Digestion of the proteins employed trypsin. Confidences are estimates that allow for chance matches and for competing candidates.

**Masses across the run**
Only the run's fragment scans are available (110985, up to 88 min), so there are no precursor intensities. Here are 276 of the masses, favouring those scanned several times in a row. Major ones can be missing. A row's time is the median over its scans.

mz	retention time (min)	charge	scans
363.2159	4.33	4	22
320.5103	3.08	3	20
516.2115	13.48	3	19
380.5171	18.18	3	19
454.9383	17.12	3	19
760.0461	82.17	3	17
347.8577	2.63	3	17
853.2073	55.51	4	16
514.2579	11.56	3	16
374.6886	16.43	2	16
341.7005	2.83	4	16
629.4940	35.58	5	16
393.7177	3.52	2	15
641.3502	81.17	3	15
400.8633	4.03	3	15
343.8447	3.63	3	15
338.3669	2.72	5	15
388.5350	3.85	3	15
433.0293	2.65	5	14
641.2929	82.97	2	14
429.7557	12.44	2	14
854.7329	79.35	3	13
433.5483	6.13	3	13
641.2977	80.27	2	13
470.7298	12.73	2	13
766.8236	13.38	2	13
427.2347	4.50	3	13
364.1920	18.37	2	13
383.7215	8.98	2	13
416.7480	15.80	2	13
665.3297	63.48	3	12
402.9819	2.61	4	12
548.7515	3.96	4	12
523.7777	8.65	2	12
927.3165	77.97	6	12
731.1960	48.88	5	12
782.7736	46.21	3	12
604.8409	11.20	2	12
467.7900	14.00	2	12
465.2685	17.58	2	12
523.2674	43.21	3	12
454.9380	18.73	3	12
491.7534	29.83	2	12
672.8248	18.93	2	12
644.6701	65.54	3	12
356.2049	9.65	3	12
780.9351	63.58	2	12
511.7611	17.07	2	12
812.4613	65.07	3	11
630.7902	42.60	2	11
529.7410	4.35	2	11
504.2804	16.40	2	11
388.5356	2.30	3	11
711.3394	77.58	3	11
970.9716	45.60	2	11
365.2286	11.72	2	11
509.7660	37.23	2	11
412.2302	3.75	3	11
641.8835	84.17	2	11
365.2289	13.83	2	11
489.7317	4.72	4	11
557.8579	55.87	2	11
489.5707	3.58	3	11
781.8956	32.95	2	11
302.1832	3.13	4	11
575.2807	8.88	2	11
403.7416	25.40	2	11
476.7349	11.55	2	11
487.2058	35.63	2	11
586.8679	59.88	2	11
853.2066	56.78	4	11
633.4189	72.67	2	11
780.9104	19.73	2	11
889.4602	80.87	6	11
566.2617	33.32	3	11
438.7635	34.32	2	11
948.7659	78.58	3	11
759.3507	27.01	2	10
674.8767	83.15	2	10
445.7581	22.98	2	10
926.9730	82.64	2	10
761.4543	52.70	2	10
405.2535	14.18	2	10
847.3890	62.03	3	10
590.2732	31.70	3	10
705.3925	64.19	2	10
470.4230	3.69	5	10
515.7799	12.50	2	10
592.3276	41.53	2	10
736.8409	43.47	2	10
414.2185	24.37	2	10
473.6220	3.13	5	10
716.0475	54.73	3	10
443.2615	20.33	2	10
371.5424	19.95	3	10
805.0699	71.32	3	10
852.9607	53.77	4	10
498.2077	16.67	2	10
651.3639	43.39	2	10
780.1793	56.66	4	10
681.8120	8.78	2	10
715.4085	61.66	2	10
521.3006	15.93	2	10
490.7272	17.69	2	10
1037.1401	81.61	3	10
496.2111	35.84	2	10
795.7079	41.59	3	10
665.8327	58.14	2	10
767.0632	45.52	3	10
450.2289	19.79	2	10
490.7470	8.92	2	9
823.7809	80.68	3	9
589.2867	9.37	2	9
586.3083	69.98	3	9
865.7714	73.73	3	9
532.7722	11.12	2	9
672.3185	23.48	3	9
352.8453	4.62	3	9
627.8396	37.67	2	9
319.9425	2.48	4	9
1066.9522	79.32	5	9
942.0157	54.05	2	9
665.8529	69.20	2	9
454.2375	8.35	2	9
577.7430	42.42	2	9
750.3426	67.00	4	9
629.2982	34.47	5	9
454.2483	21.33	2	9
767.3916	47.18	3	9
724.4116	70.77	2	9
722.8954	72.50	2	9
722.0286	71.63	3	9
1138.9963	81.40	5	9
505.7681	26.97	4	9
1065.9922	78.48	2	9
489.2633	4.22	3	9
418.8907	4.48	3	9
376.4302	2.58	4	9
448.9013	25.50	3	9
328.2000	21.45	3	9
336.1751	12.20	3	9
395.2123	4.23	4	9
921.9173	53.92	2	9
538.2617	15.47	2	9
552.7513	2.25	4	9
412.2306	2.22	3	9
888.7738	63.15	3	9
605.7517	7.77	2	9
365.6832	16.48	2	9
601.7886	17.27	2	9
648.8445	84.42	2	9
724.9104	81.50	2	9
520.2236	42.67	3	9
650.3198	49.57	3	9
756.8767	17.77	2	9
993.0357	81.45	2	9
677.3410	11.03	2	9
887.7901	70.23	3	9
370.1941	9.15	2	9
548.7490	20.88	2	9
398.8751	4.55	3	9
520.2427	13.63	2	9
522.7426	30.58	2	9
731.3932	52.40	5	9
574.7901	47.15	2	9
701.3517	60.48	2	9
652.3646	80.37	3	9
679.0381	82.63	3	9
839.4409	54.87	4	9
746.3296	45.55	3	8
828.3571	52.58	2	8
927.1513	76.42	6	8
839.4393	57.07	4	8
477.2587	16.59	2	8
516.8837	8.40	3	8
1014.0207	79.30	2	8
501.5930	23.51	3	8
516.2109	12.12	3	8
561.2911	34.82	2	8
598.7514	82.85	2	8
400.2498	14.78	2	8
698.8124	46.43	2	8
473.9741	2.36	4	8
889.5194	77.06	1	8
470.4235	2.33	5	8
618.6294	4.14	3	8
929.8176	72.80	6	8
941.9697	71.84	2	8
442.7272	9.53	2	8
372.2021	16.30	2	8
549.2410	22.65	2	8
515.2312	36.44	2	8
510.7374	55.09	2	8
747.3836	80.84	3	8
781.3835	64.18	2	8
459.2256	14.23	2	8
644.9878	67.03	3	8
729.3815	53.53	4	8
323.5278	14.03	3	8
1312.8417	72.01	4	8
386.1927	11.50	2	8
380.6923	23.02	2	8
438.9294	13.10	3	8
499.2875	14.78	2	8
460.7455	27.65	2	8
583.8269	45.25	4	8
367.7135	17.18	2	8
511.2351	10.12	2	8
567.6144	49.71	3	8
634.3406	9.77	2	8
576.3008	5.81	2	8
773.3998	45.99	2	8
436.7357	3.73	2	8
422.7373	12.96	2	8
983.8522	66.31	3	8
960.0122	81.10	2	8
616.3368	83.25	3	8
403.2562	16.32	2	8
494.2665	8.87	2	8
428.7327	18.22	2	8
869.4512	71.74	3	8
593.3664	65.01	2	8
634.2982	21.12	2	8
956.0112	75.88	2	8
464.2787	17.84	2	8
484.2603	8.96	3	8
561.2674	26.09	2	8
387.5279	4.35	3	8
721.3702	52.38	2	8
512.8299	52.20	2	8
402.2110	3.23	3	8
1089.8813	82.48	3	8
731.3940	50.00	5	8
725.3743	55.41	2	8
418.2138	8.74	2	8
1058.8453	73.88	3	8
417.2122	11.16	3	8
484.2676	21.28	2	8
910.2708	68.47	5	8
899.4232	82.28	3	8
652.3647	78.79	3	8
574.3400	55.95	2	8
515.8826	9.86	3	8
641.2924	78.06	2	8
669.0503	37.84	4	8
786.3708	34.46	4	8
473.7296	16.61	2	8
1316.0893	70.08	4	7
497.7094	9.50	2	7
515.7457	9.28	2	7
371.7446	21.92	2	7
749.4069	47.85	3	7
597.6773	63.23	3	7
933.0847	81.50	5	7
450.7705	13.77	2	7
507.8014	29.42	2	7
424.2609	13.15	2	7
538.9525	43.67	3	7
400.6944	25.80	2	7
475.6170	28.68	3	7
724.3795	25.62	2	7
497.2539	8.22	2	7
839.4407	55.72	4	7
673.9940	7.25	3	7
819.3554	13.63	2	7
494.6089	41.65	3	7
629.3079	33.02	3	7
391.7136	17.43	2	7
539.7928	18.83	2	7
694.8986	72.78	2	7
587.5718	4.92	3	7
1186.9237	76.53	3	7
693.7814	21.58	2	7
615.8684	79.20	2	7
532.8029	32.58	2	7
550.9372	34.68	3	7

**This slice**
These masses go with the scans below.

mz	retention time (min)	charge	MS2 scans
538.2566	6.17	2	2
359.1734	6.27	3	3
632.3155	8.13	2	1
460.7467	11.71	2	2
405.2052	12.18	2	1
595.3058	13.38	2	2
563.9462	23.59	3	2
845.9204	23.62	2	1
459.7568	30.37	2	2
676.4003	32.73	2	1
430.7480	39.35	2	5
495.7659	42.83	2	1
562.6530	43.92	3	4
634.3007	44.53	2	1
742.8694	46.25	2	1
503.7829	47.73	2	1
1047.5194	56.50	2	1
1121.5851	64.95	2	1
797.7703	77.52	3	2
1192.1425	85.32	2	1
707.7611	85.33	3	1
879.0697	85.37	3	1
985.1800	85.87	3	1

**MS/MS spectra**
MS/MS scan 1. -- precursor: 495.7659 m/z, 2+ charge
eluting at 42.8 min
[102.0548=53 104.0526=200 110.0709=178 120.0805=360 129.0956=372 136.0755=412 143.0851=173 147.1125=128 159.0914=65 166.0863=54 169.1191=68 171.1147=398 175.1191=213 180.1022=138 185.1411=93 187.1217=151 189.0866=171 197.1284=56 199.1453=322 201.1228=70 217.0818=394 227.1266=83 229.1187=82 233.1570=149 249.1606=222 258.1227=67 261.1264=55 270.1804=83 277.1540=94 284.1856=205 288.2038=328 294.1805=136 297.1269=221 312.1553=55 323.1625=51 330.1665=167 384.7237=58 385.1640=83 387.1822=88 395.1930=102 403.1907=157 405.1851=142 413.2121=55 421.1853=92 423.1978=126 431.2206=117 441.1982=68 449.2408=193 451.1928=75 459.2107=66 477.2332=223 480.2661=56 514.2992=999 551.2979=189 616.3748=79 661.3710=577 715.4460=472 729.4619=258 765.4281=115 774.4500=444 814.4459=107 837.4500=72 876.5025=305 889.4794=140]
Identified fragments: immonium E 102.0548, immonium F 120.0805, y1 175.1191, a2 189.0866, b2 217.0818, y2 288.2038, b3-H2O 312.1553, b3 330.1665, a4 449.2408, b4 477.2332, y4 514.2992, y5 661.3710, y6 774.4500, y7 889.4794
Call: TDLFPEIR [secure]

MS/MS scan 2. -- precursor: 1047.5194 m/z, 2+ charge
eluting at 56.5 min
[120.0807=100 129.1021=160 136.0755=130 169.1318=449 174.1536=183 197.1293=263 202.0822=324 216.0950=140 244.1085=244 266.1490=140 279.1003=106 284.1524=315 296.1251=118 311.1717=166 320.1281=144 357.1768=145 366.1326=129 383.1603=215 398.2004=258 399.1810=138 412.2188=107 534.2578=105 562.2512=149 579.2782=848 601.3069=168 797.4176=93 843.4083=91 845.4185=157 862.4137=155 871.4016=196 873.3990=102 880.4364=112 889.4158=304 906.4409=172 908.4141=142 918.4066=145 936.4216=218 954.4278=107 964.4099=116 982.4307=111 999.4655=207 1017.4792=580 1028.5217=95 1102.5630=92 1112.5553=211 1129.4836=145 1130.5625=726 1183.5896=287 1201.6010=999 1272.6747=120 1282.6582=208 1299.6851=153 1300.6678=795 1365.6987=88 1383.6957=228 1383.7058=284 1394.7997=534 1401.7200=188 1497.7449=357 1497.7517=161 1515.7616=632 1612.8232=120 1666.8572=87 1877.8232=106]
Identified fragments: immonium F 120.0807, immonium Y 136.0755, int(PV-CO) 169.1318, int(PV) 197.1293, int(SN) 202.0822, a2 216.0950, y2-NH3 279.1003, y2 296.1251, int(NPV) 311.1717, b3 357.1768, y3-NH3 366.1326, y3 383.1603, int(VTNP) 412.2188, y5-NH3 562.2512, y5 579.2782, b10^2+ 601.3069, b7-H2O 871.4016, b7 889.4158, b8-H2O 999.4655, b8 1017.4792, a9 1102.5630, b9-H2O 1112.5553, b9 1130.5625, b10-H2O 1183.5896, b10 1201.6010, a11 1272.6747, b11-H2O 1282.6582, b11 1300.6678, b12-H2O 1383.7058, b12 1401.7200, b13-H2O 1497.7517, b13 1515.7616, b14 1612.8232
Call: ENLFFTHQLAVTNPVSNY [secure]

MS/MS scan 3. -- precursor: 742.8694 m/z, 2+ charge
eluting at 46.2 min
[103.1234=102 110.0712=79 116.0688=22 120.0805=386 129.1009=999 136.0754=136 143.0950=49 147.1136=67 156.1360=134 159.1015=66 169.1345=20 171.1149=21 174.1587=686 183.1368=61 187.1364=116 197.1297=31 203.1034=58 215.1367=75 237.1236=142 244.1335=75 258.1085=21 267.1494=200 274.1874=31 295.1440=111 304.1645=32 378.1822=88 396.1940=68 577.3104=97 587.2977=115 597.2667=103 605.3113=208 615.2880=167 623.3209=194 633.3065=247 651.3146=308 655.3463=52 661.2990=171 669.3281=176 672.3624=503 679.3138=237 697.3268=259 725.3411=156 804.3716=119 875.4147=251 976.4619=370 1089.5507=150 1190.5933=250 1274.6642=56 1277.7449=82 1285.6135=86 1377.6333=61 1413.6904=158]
Identified fragments: immonium F 120.0805, a2 267.1494, b2 295.1440, y2 304.1645, b3-H2O 378.1822, b3 396.1940, y11^2+ 669.3281, y6 804.3716, y7 875.4147, y8 976.4619, y9 1089.5507, y10 1190.5933
Call: FFTLTAEEIEER [secure]

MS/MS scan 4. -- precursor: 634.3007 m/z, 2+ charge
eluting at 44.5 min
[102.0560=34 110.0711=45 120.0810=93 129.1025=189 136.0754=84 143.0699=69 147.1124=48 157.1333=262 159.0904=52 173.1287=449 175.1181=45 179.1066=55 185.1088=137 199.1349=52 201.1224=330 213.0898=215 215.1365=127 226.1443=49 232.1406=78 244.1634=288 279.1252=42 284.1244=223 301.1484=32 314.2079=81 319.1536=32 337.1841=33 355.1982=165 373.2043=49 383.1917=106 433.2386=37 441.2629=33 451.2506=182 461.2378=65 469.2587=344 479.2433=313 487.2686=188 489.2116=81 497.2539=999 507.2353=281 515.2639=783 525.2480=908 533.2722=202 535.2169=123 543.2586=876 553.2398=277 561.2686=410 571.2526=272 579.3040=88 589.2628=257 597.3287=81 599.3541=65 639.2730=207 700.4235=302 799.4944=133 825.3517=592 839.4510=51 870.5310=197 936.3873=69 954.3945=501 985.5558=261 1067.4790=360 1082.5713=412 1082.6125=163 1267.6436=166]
Identified fragments: immonium E 102.0560, immonium Y 136.0754, immonium W 159.0904, a2 173.1287, y1 175.1181, b2 201.1224, y2 232.1406, b3 314.2079, y5 639.2730, y6 825.3517, y7-H2O 936.3873, y7 954.3945, y8 1067.4790
Call: SLLEWDYEGR [secure]

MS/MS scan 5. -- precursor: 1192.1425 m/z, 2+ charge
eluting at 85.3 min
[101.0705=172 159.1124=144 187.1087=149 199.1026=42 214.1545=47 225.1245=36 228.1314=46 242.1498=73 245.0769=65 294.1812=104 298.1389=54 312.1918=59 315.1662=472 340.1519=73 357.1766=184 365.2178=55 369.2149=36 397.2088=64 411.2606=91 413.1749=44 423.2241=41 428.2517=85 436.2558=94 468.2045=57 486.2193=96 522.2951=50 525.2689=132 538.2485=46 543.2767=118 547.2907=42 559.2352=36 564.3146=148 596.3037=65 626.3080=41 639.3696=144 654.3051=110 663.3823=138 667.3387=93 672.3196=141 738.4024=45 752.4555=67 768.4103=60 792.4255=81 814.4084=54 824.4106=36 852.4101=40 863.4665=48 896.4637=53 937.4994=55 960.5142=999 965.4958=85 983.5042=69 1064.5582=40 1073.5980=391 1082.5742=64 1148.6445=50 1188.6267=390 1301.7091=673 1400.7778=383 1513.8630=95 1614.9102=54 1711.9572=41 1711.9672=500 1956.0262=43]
Identified fragments: immonium Q 101.0705, a2 159.1124, b2 187.1087, int(QL-CO) 214.1545, int(QL) 242.1498, int(DE) 245.0769, y2 294.1812, b3-NH3 298.1389, int(PTL) 312.1918, b3 315.1662, int(QLD) 357.1766, y3 365.2178, int(DLPA) 397.2088, int(PTLV) 411.2606, b4 428.2517, y4 436.2558, int(QLDE) 486.2193, b5-H2O 525.2689, b5 543.2767, y5-NH3 547.2907, y5 564.3146, int(PAEVQA) 596.3037, int(PTLVLD) 639.3696, b6-H2O 654.3051, y6 663.3823, b6 672.3196, y7 792.4255, b8-H2O 852.4101, y8 863.4665, y9 960.5142, b9-H2O 965.4958, b9 983.5042, b10-H2O 1064.5582, y10 1073.5980, b10 1082.5742, y11 1188.6267, y12 1301.7091, y13 1400.7778, y14 1513.8630, y15 1614.9102, y16 1711.9672, y18 1956.0262
Call: SVQLDEPTLVLDLPAEVQAAFK [secure]

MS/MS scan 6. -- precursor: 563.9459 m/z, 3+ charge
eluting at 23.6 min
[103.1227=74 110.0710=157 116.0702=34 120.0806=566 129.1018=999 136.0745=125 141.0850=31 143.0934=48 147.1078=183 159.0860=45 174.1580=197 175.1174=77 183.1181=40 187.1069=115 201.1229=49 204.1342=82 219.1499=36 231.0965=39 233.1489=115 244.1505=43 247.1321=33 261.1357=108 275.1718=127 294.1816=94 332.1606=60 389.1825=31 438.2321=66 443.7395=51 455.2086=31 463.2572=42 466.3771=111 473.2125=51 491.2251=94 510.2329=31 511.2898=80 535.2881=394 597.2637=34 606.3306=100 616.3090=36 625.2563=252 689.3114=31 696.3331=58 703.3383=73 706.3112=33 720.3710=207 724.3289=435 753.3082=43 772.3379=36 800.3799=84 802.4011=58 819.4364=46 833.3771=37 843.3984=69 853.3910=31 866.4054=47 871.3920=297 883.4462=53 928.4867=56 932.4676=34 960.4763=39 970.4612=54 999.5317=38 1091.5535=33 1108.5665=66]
Identified fragments: immonium H 110.0710, immonium F 120.0806, y1-H2O 129.1018, immonium Y 136.0745, a2 187.1069, y2 204.1342, y3 275.1718, int(APY) 332.1606, int(PYAG) 389.1825, y4 438.2321, y5 535.2881, a6 597.2637, y6 606.3306, b6 625.2563, a7 696.3331, y7-NH3 703.3383, b7-H2O 706.3112, y7 720.3710, b7 724.3289, y8-NH3 802.4011, y8 819.4364, a8 843.3984, b8-H2O 853.3910, b8 871.3920, b9 970.4612
Call: DVSHGEVFVNAPYAGK [secure]

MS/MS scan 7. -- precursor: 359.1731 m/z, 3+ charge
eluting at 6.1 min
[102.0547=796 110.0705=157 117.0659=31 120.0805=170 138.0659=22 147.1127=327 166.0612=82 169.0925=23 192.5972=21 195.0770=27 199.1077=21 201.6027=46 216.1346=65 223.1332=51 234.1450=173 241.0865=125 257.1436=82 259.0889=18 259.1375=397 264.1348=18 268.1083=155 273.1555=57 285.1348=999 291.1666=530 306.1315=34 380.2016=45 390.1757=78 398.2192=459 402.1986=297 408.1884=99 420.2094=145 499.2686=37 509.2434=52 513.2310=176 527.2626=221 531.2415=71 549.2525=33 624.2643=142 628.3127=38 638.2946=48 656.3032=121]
Identified fragments: immonium E 102.0547, immonium H 110.0705, immonium F 120.0805, y1 147.1127, y4-H2O^2+ 201.6027, y2-H2O 216.1346, y2 234.1450, b4^2+ 264.1348, y3-H2O 273.1555, b2 285.1348, y3 291.1666, b3 398.2192, y4-H2O 402.1986, y4 420.2094, a4 499.2686, b4 527.2626, y5-H2O 531.2415, y5 549.2525, a5 628.3127, b5-H2O 638.2946, b5 656.3032
Call: FHIEEEGSK [secure]

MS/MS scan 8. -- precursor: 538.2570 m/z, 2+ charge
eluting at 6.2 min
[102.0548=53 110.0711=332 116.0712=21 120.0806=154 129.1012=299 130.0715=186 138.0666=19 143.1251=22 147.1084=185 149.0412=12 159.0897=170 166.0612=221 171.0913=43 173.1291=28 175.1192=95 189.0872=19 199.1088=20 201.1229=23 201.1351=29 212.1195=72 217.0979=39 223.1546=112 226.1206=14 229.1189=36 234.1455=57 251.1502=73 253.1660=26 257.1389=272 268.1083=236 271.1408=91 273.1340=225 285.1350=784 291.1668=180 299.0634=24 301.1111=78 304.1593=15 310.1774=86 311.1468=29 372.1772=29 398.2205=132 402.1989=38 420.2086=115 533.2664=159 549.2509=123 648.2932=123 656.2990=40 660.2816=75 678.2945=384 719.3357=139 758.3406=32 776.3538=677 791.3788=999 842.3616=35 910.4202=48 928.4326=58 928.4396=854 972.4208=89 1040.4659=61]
The same neutral mass as scan 7, in a different charge state and at about the same time. The peaks in common include scan 7's b2, b3, b5, y2, y3, y4 and y5.
Identified fragments: immonium E 102.0548, immonium H 110.0711, immonium F 120.0806, y1-H2O 129.1012, int(HI-CO) 223.1546, y2 234.1455, int(HI) 251.1502, a2 257.1389, b2 285.1350, y3 291.1668, int(IEE) 372.1772, b3 398.2205, y4-H2O 402.1989, y4 420.2086, y5 549.2509, b5 656.2990, y6-H2O 660.2816, y6 678.2945, y7 791.3788, b7 842.3616, y8-H2O 910.4202, y8 928.4396
Call: FHIEEEGSK [secure]

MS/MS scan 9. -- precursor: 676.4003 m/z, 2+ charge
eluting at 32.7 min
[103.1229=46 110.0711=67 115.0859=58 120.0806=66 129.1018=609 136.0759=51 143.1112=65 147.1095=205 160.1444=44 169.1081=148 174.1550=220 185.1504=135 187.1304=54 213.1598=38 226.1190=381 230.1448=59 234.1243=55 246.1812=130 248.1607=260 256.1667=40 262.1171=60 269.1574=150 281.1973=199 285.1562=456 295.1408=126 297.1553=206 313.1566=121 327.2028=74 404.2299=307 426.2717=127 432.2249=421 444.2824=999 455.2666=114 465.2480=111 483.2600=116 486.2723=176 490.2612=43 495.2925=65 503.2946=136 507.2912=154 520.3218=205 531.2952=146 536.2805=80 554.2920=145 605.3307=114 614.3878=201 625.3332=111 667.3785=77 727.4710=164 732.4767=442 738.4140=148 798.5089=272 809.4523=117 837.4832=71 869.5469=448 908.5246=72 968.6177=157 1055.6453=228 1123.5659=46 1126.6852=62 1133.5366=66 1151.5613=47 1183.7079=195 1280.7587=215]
Identified fragments: y1-H2O 129.1018, b3 226.1190, y2 248.1607, int(AAI) 256.1667, b4 297.1553, int(AAIA) 327.2028, y4-H2O 426.2717, y4 444.2824, b6-H2O 465.2480, b6 483.2600, b7-H2O 536.2805, b7 554.2920, y6 614.3878, b8 625.3332, y7 727.4710, b9 738.4140, y8 798.5089, b10 809.4523, y9 869.5469, b11 908.5246, y10 968.6177, y11 1055.6453, y12 1126.6852, y13 1183.7079, y14 1280.7587
Call: APGASVAAIAVPVTK [secure]

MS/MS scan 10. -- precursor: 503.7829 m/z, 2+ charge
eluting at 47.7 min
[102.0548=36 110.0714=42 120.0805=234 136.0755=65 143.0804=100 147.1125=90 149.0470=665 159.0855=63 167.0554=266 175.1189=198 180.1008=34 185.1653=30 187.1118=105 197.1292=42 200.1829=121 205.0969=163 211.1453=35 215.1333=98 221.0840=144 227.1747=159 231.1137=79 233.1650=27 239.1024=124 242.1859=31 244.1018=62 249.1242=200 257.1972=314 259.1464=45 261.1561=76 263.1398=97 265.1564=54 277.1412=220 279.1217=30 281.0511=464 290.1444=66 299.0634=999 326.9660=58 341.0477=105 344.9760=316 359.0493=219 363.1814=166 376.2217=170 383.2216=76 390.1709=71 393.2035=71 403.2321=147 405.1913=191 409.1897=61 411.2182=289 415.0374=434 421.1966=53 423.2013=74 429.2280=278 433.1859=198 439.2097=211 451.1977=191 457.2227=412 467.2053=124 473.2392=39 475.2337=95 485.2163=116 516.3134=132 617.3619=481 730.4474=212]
Identified fragments: a1 102.0548, immonium F 120.0805, y1 175.1189, a2 249.1242, y2 290.1444, y3 403.2321, b4-H2O 473.2392, y4 516.3134, y5 617.3619, y6 730.4474
Call: EFITLLDR [secure]

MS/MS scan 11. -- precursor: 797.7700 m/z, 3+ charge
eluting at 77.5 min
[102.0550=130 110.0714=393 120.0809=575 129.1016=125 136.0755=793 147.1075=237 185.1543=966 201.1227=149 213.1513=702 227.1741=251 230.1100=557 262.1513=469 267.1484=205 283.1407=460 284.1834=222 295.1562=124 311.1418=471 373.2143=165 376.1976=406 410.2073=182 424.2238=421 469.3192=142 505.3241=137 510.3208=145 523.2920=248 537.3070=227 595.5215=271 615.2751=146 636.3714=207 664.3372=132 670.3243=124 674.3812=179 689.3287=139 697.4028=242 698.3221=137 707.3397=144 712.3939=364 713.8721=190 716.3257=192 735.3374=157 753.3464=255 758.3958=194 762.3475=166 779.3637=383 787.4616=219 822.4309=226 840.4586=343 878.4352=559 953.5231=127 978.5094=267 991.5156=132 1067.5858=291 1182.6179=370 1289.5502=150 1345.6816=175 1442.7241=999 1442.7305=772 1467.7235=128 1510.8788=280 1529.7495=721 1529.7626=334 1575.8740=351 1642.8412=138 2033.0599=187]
Identified fragments: immonium H 110.0714, immonium F 120.0809, y1-H2O 129.1016, immonium Y 136.0755, y2-NH3 267.1484, int(VYF) 410.2073, int(YFL) 424.2238, b4 523.2920, int(YFLI) 537.3070, b5 636.3714, y11-H2O^2+ 664.3372, y6 712.3939, y7 840.4586, y9 1067.5858, y10 1182.6179, y11 1345.6816, y12 1442.7305, y13 1529.7626, y14 1642.8412
Call: IVYFLILSPYDNLQSDLIHK [secure]

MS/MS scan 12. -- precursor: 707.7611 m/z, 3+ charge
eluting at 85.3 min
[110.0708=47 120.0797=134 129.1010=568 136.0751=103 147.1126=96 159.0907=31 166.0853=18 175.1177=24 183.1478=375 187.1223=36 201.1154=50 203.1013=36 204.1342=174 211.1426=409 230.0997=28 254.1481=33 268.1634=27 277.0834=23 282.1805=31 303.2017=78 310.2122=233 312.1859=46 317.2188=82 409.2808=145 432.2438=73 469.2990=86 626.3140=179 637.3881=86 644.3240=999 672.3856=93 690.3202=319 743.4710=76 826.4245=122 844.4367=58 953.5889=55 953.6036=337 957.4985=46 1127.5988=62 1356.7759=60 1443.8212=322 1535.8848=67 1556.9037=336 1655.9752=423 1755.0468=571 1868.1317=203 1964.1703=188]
Identified fragments: a2 129.1010, y1 147.1126, int(PL-CO) 183.1478, y2 204.1342, int(PL) 211.1426, b3 254.1481, int(VPL) 310.2122, y3 317.2188, int(VPLV) 409.2808, int(PIIEAL) 637.3881, y7 743.4710, y9 953.6036, y13 1356.7759, y14 1443.8212, y15 1556.9037, y16 1655.9752, y17 1755.0468, y18 1868.1317
Call: GVPLVVISSGMKPIIEALIGK [secure]

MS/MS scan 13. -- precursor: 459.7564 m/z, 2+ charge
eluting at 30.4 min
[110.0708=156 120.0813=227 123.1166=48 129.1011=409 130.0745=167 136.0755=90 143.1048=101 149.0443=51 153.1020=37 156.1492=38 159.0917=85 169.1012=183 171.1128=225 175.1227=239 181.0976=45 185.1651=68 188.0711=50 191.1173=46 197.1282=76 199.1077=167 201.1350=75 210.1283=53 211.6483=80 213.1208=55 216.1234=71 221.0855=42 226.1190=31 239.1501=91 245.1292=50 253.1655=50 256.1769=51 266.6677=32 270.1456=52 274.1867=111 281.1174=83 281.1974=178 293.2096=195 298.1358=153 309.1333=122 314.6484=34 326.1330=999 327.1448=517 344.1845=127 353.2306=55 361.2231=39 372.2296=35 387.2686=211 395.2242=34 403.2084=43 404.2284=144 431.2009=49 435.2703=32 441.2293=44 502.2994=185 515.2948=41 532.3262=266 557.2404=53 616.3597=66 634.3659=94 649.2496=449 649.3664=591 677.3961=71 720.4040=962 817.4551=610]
Identified fragments: immonium F 120.0813, a2 171.1128, b2-H2O 181.0976, b2 199.1077, y2-H2O 256.1769, b3 270.1456, y2 274.1867, y3 387.2686, y4 502.2994, y5 649.3664, y6 720.4040, y7 817.4551
Call: TPAFDIVR [secure]

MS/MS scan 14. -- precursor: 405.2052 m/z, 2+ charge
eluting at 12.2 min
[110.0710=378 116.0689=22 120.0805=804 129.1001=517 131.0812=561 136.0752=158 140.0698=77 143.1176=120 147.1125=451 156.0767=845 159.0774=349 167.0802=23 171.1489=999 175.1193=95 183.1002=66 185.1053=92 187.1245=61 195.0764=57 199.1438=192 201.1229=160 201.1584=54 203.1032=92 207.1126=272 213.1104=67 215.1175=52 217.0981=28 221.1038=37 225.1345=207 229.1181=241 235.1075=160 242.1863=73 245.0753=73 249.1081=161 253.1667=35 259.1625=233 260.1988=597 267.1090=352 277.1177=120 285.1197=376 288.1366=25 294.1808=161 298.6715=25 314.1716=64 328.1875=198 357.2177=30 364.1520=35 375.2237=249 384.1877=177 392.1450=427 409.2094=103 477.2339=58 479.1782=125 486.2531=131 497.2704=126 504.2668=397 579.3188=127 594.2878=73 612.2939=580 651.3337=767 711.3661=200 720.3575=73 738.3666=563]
Identified fragments: immonium F 120.0805, a2 131.0812, y1 147.1125, b2 159.0774, y2-H2O 242.1863, y2 260.1988, b3-H2O 288.1366, y3-H2O 357.2177, int(SFE) 364.1520, y3 375.2237, int(FED) 392.1450, int(SFED) 479.1782, y4-H2O 486.2531, y4 504.2668, y5 651.3337, y6-H2O 720.3575, y6 738.3666
Call: ASFEDLK [secure]

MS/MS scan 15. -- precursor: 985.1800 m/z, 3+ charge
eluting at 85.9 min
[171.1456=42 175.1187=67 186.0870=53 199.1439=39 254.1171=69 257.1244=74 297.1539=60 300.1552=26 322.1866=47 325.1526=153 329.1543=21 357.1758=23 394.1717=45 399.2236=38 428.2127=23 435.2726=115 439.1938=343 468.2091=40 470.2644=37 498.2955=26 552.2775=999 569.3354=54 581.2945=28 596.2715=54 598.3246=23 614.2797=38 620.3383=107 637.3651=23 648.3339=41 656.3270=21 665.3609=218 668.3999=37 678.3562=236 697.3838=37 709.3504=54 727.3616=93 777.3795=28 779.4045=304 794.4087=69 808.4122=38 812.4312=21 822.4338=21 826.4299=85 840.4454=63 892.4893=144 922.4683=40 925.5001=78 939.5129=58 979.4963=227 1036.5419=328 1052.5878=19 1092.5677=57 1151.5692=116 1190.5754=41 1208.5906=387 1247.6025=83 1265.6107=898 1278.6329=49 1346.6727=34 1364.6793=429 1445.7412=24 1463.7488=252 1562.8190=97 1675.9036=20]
Identified fragments: y1 175.1187, int(AN) 186.0870, int(VV) 199.1439, int(AAN) 257.1244, a4 297.1539, int(IDA) 300.1552, y2 322.1866, b4 325.1526, int(GIDA) 357.1758, int(DALV) 399.2236, int(IEQG) 428.2127, y3 435.2726, b5 439.1938, int(NLIE) 470.2644, b6 552.2775, a7 637.3651, b7-NH3 648.3339, b7 665.3609, y6 678.3562, b8-NH3 777.3795, y7 779.4045, b8 794.4087, y8 892.4893, b9 922.4683, y10 1036.5419, b11 1092.5677, y11 1151.5692, b12-NH3 1190.5754, y12 1208.5906, y13-H2O 1247.6025, y13 1265.6107, b13 1278.6329, y14-H2O 1346.6727, y14 1364.6793, y15-H2O 1445.7412, y15 1463.7488, y16 1562.8190, y17 1675.9036
Call: [Gln->pyro-Glu]-QAAANLIEQGIDALVVVGGDGSLTGADLFR [secure]

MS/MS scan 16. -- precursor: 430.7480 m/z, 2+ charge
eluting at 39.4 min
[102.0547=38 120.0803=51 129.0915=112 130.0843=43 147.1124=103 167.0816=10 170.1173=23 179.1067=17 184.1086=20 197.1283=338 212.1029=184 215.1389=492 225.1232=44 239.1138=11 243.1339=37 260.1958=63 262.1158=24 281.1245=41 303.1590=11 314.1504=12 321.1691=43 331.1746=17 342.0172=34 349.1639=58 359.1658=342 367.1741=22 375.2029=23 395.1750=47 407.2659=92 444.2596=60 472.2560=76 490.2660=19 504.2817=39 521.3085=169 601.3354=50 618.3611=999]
Identified fragments: a1 102.0547, immonium F 120.0803, y1-NH3 130.0843, y1 147.1124, int(PN-CO) 184.1086, int(PN) 212.1029, a2 215.1389, b2-H2O 225.1232, b2 243.1339, y2 260.1958, int(NFL) 375.2029, y3 407.2659, int(LPNF) 472.2560, y4-NH3 504.2817, y4 521.3085, y5-NH3 601.3354, y5 618.3611
Call: ELPNFLK [probable]

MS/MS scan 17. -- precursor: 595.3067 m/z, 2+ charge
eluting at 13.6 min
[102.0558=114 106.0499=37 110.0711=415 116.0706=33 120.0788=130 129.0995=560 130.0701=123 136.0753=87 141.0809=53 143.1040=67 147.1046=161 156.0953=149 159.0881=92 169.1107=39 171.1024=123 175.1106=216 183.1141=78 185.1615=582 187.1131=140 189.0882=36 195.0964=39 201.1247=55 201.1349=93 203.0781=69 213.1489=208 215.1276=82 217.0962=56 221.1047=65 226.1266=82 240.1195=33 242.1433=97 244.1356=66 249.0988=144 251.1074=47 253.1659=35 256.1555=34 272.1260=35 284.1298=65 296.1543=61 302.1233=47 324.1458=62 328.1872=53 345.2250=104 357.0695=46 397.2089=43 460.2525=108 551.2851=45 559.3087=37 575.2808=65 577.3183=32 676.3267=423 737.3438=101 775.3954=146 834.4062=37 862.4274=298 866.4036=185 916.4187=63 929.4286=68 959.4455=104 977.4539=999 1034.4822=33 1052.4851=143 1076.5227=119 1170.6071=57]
Identified fragments: b3 328.1872, y3 345.2250, b4-H2O 397.2089, y4 460.2525, y5 575.2808, y6 676.3267, y7 775.3954, y8 862.4274, b9 916.4187, y9-H2O 959.4455, y9 977.4539, y10 1076.5227
Call: LVDSVTDDAVR [secure]

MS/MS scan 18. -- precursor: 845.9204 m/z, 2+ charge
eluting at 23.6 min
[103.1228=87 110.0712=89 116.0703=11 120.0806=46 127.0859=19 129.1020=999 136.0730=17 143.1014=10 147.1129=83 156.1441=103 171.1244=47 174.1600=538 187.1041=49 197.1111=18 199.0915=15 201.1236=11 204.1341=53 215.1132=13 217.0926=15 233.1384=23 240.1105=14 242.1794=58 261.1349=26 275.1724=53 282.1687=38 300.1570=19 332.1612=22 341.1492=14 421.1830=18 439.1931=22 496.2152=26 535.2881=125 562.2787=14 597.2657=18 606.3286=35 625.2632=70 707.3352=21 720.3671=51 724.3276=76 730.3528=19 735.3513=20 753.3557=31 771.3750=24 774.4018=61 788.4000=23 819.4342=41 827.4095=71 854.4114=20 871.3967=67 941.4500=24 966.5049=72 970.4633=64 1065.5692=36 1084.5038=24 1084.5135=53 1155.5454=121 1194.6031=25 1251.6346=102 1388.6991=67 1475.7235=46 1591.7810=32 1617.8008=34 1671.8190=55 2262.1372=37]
Identified fragments: immonium H 110.0712, immonium F 120.0806, y1-H2O 129.1020, immonium Y 136.0730, y1 147.1129, a2 187.1041, y2 204.1341, y3 275.1724, int(APY) 332.1612, b4-H2O 421.1830, b4 439.1931, b5 496.2152, y5 535.2881, a6 597.2657, y6 606.3286, b6 625.2632, y7 720.3671, b7 724.3276, y8 819.4342, b8 871.3967, y9 966.5049, b9 970.4633, y10 1065.5692, b10 1084.5038, b11 1155.5454, y11 1194.6031, y12 1251.6346, y13 1388.6991, y14 1475.7235
Call: DVSHGEVFVNAPYAGK picked at isotope +1 [secure]

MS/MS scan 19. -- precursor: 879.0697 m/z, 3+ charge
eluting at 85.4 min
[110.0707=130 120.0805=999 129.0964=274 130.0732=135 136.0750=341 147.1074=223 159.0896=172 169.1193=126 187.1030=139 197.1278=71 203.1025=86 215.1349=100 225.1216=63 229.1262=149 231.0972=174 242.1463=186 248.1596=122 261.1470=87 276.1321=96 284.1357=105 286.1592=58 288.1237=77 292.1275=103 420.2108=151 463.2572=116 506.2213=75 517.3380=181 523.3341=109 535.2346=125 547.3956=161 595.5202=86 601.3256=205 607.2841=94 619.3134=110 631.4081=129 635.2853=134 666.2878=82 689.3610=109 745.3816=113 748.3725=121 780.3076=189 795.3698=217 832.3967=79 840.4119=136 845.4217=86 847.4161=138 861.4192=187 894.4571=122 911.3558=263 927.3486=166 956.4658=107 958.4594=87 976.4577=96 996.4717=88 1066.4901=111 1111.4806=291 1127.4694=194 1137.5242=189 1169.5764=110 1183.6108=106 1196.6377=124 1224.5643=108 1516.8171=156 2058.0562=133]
Identified fragments: immonium F 120.0805, immonium Y 136.0750, a2 203.1025, b2 231.0972, y2 248.1596, y4 420.2108, y5 535.2346, y6 666.2878, y7 780.3076, y8 911.3558, y10 1111.4806, y11 1224.5643
Call: TEYQLLDIDDGFLSLMNMDGDTK picked at isotope +1 [probable]

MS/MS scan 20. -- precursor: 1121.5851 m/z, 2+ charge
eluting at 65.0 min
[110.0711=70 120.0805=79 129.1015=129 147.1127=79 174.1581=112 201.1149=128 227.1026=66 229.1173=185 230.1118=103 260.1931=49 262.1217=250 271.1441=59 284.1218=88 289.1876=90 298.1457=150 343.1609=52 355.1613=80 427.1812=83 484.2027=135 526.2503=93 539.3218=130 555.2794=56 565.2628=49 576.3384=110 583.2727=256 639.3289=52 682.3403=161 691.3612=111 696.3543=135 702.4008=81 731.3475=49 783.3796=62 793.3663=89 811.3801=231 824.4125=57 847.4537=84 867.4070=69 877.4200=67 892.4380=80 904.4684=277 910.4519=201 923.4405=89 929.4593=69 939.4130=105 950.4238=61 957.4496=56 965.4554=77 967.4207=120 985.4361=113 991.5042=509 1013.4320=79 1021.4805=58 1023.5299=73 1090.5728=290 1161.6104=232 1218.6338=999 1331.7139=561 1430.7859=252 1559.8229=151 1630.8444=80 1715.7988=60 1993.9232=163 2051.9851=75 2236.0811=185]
Identified fragments: y1-H2O 129.1015, y1 147.1127, int(PE) 227.1026, b2 229.1173, int(GPE) 284.1218, y3 289.1876, int(GPEA) 355.1613, int(PEAE) 427.1812, int(PEAEV) 526.2503, y6 576.3384, b7 682.3403, y7 691.3612, b8-H2O 793.3663, b8 811.3801, y9 847.4537, b9-H2O 892.4380, y10 904.4684, b9 910.4519, y11 991.5042, b10 1023.5299, y12 1090.5728, y13 1161.6104, y14 1218.6338, y15 1331.7139, y16 1430.7859, y17 1559.8229, y18 1630.8444
Call: DLVGPEAEVIGAVSGGVDSTVAAK picked at isotope +1 [secure]

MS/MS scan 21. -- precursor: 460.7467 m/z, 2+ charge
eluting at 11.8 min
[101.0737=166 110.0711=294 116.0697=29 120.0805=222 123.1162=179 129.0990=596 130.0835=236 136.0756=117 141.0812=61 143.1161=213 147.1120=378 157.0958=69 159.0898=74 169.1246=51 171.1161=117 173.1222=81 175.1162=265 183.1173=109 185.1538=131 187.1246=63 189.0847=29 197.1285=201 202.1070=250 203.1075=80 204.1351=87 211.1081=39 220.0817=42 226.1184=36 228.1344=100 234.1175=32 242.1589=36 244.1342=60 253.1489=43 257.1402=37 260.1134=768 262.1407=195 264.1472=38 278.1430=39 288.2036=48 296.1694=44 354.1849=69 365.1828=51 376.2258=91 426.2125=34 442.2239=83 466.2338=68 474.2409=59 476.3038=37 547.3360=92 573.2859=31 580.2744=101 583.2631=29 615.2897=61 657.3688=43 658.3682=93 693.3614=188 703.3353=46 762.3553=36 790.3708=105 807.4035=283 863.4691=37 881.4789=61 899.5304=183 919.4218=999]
Identified fragments: y1 147.1120, b2-NH3 211.1081, b2 228.1344, y3 365.1828, y4 466.2338, y5 580.2744, y6 693.3614, y7-NH3 790.3708, y7 807.4035
Call: INLNTSMK [secure]

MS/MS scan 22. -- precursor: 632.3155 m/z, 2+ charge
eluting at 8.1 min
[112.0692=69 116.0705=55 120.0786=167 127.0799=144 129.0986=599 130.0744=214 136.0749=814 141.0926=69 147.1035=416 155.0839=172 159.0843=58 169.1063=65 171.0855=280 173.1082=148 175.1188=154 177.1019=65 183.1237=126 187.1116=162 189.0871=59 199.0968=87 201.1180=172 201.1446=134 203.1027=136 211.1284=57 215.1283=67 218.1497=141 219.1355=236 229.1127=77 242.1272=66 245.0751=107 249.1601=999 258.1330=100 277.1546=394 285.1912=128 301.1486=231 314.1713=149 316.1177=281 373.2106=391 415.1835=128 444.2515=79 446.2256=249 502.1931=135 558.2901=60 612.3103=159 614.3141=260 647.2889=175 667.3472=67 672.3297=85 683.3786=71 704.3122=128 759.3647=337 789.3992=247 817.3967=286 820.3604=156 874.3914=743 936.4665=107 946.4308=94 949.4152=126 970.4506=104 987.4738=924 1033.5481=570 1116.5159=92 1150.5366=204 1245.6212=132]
Identified fragments: immonium Y 136.0749, a2 249.1601, b2 277.1546, y3 373.2106, y4 444.2515, y5 558.2901, y6 672.3297, y7 759.3647, y8 874.3914, y9 987.4738, y10 1150.5366
Call: IYIDSNNAPEK [secure]

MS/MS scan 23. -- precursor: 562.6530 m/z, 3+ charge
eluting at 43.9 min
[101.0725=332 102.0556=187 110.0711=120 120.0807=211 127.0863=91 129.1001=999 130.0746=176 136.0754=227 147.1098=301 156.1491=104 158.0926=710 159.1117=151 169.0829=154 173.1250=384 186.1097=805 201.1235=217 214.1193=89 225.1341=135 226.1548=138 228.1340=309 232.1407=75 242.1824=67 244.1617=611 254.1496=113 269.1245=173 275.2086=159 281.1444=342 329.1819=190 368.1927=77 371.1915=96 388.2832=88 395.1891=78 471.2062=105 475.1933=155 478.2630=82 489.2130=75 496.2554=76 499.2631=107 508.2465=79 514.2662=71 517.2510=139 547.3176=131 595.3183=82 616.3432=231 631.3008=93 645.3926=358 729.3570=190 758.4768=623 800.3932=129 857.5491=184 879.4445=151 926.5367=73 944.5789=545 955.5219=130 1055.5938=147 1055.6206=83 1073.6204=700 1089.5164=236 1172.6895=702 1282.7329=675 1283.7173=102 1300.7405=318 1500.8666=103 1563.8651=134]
Identified fragments: immonium Q 101.0725, immonium E 102.0556, a2 158.0926, b3-H2O 269.1245, y2 275.2086, int(TVQ) 329.1819, b4-H2O 368.1927, int(IEQ) 371.1915, b5-H2O 496.2554, b5 514.2662, b6-H2O 595.3183, y5 645.3926, y6 758.4768, y7 857.5491, y8 944.5789, y9-H2O 1055.6206, y9 1073.6204, y10 1172.6895, y11-H2O 1282.7329, y11-NH3 1283.7173, y11 1300.7405, y13 1500.8666
Call: NATVQVESVIEQLKK [secure]

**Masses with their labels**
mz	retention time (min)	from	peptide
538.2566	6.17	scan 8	FHIEEEGSK
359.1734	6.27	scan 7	FHIEEEGSK
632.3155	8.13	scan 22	IYIDSNNAPEK
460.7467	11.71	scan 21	INLNTSMK
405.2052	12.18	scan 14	ASFEDLK
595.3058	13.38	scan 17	LVDSVTDDAVR
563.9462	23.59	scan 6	DVSHGEVFVNAPYAGK
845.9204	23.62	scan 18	DVSHGEVFVNAPYAGK picked at isotope +1
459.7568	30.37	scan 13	TPAFDIVR
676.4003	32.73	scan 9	APGASVAAIAVPVTK
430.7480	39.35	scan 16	ELPNFLK
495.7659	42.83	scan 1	TDLFPEIR
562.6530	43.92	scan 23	NATVQVESVIEQLKK
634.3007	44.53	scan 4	SLLEWDYEGR
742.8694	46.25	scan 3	FFTLTAEEIEER
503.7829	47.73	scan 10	EFITLLDR
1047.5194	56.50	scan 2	ENLFFTHQLAVTNPVSNY
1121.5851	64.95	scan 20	DLVGPEAEVIGAVSGGVDSTVAAK picked at isotope +1
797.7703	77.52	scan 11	IVYFLILSPYDNLQSDLIHK
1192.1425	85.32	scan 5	SVQLDEPTLVLDLPAEVQAAFK
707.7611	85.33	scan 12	GVPLVVISSGMKPIIEALIGK
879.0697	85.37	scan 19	TEYQLLDIDDGFLSLMNMDGDTK picked at isotope +1
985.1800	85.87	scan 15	[Gln->pyro-Glu]-QAAANLIEQGIDALVVVGGDGSLTGADLFR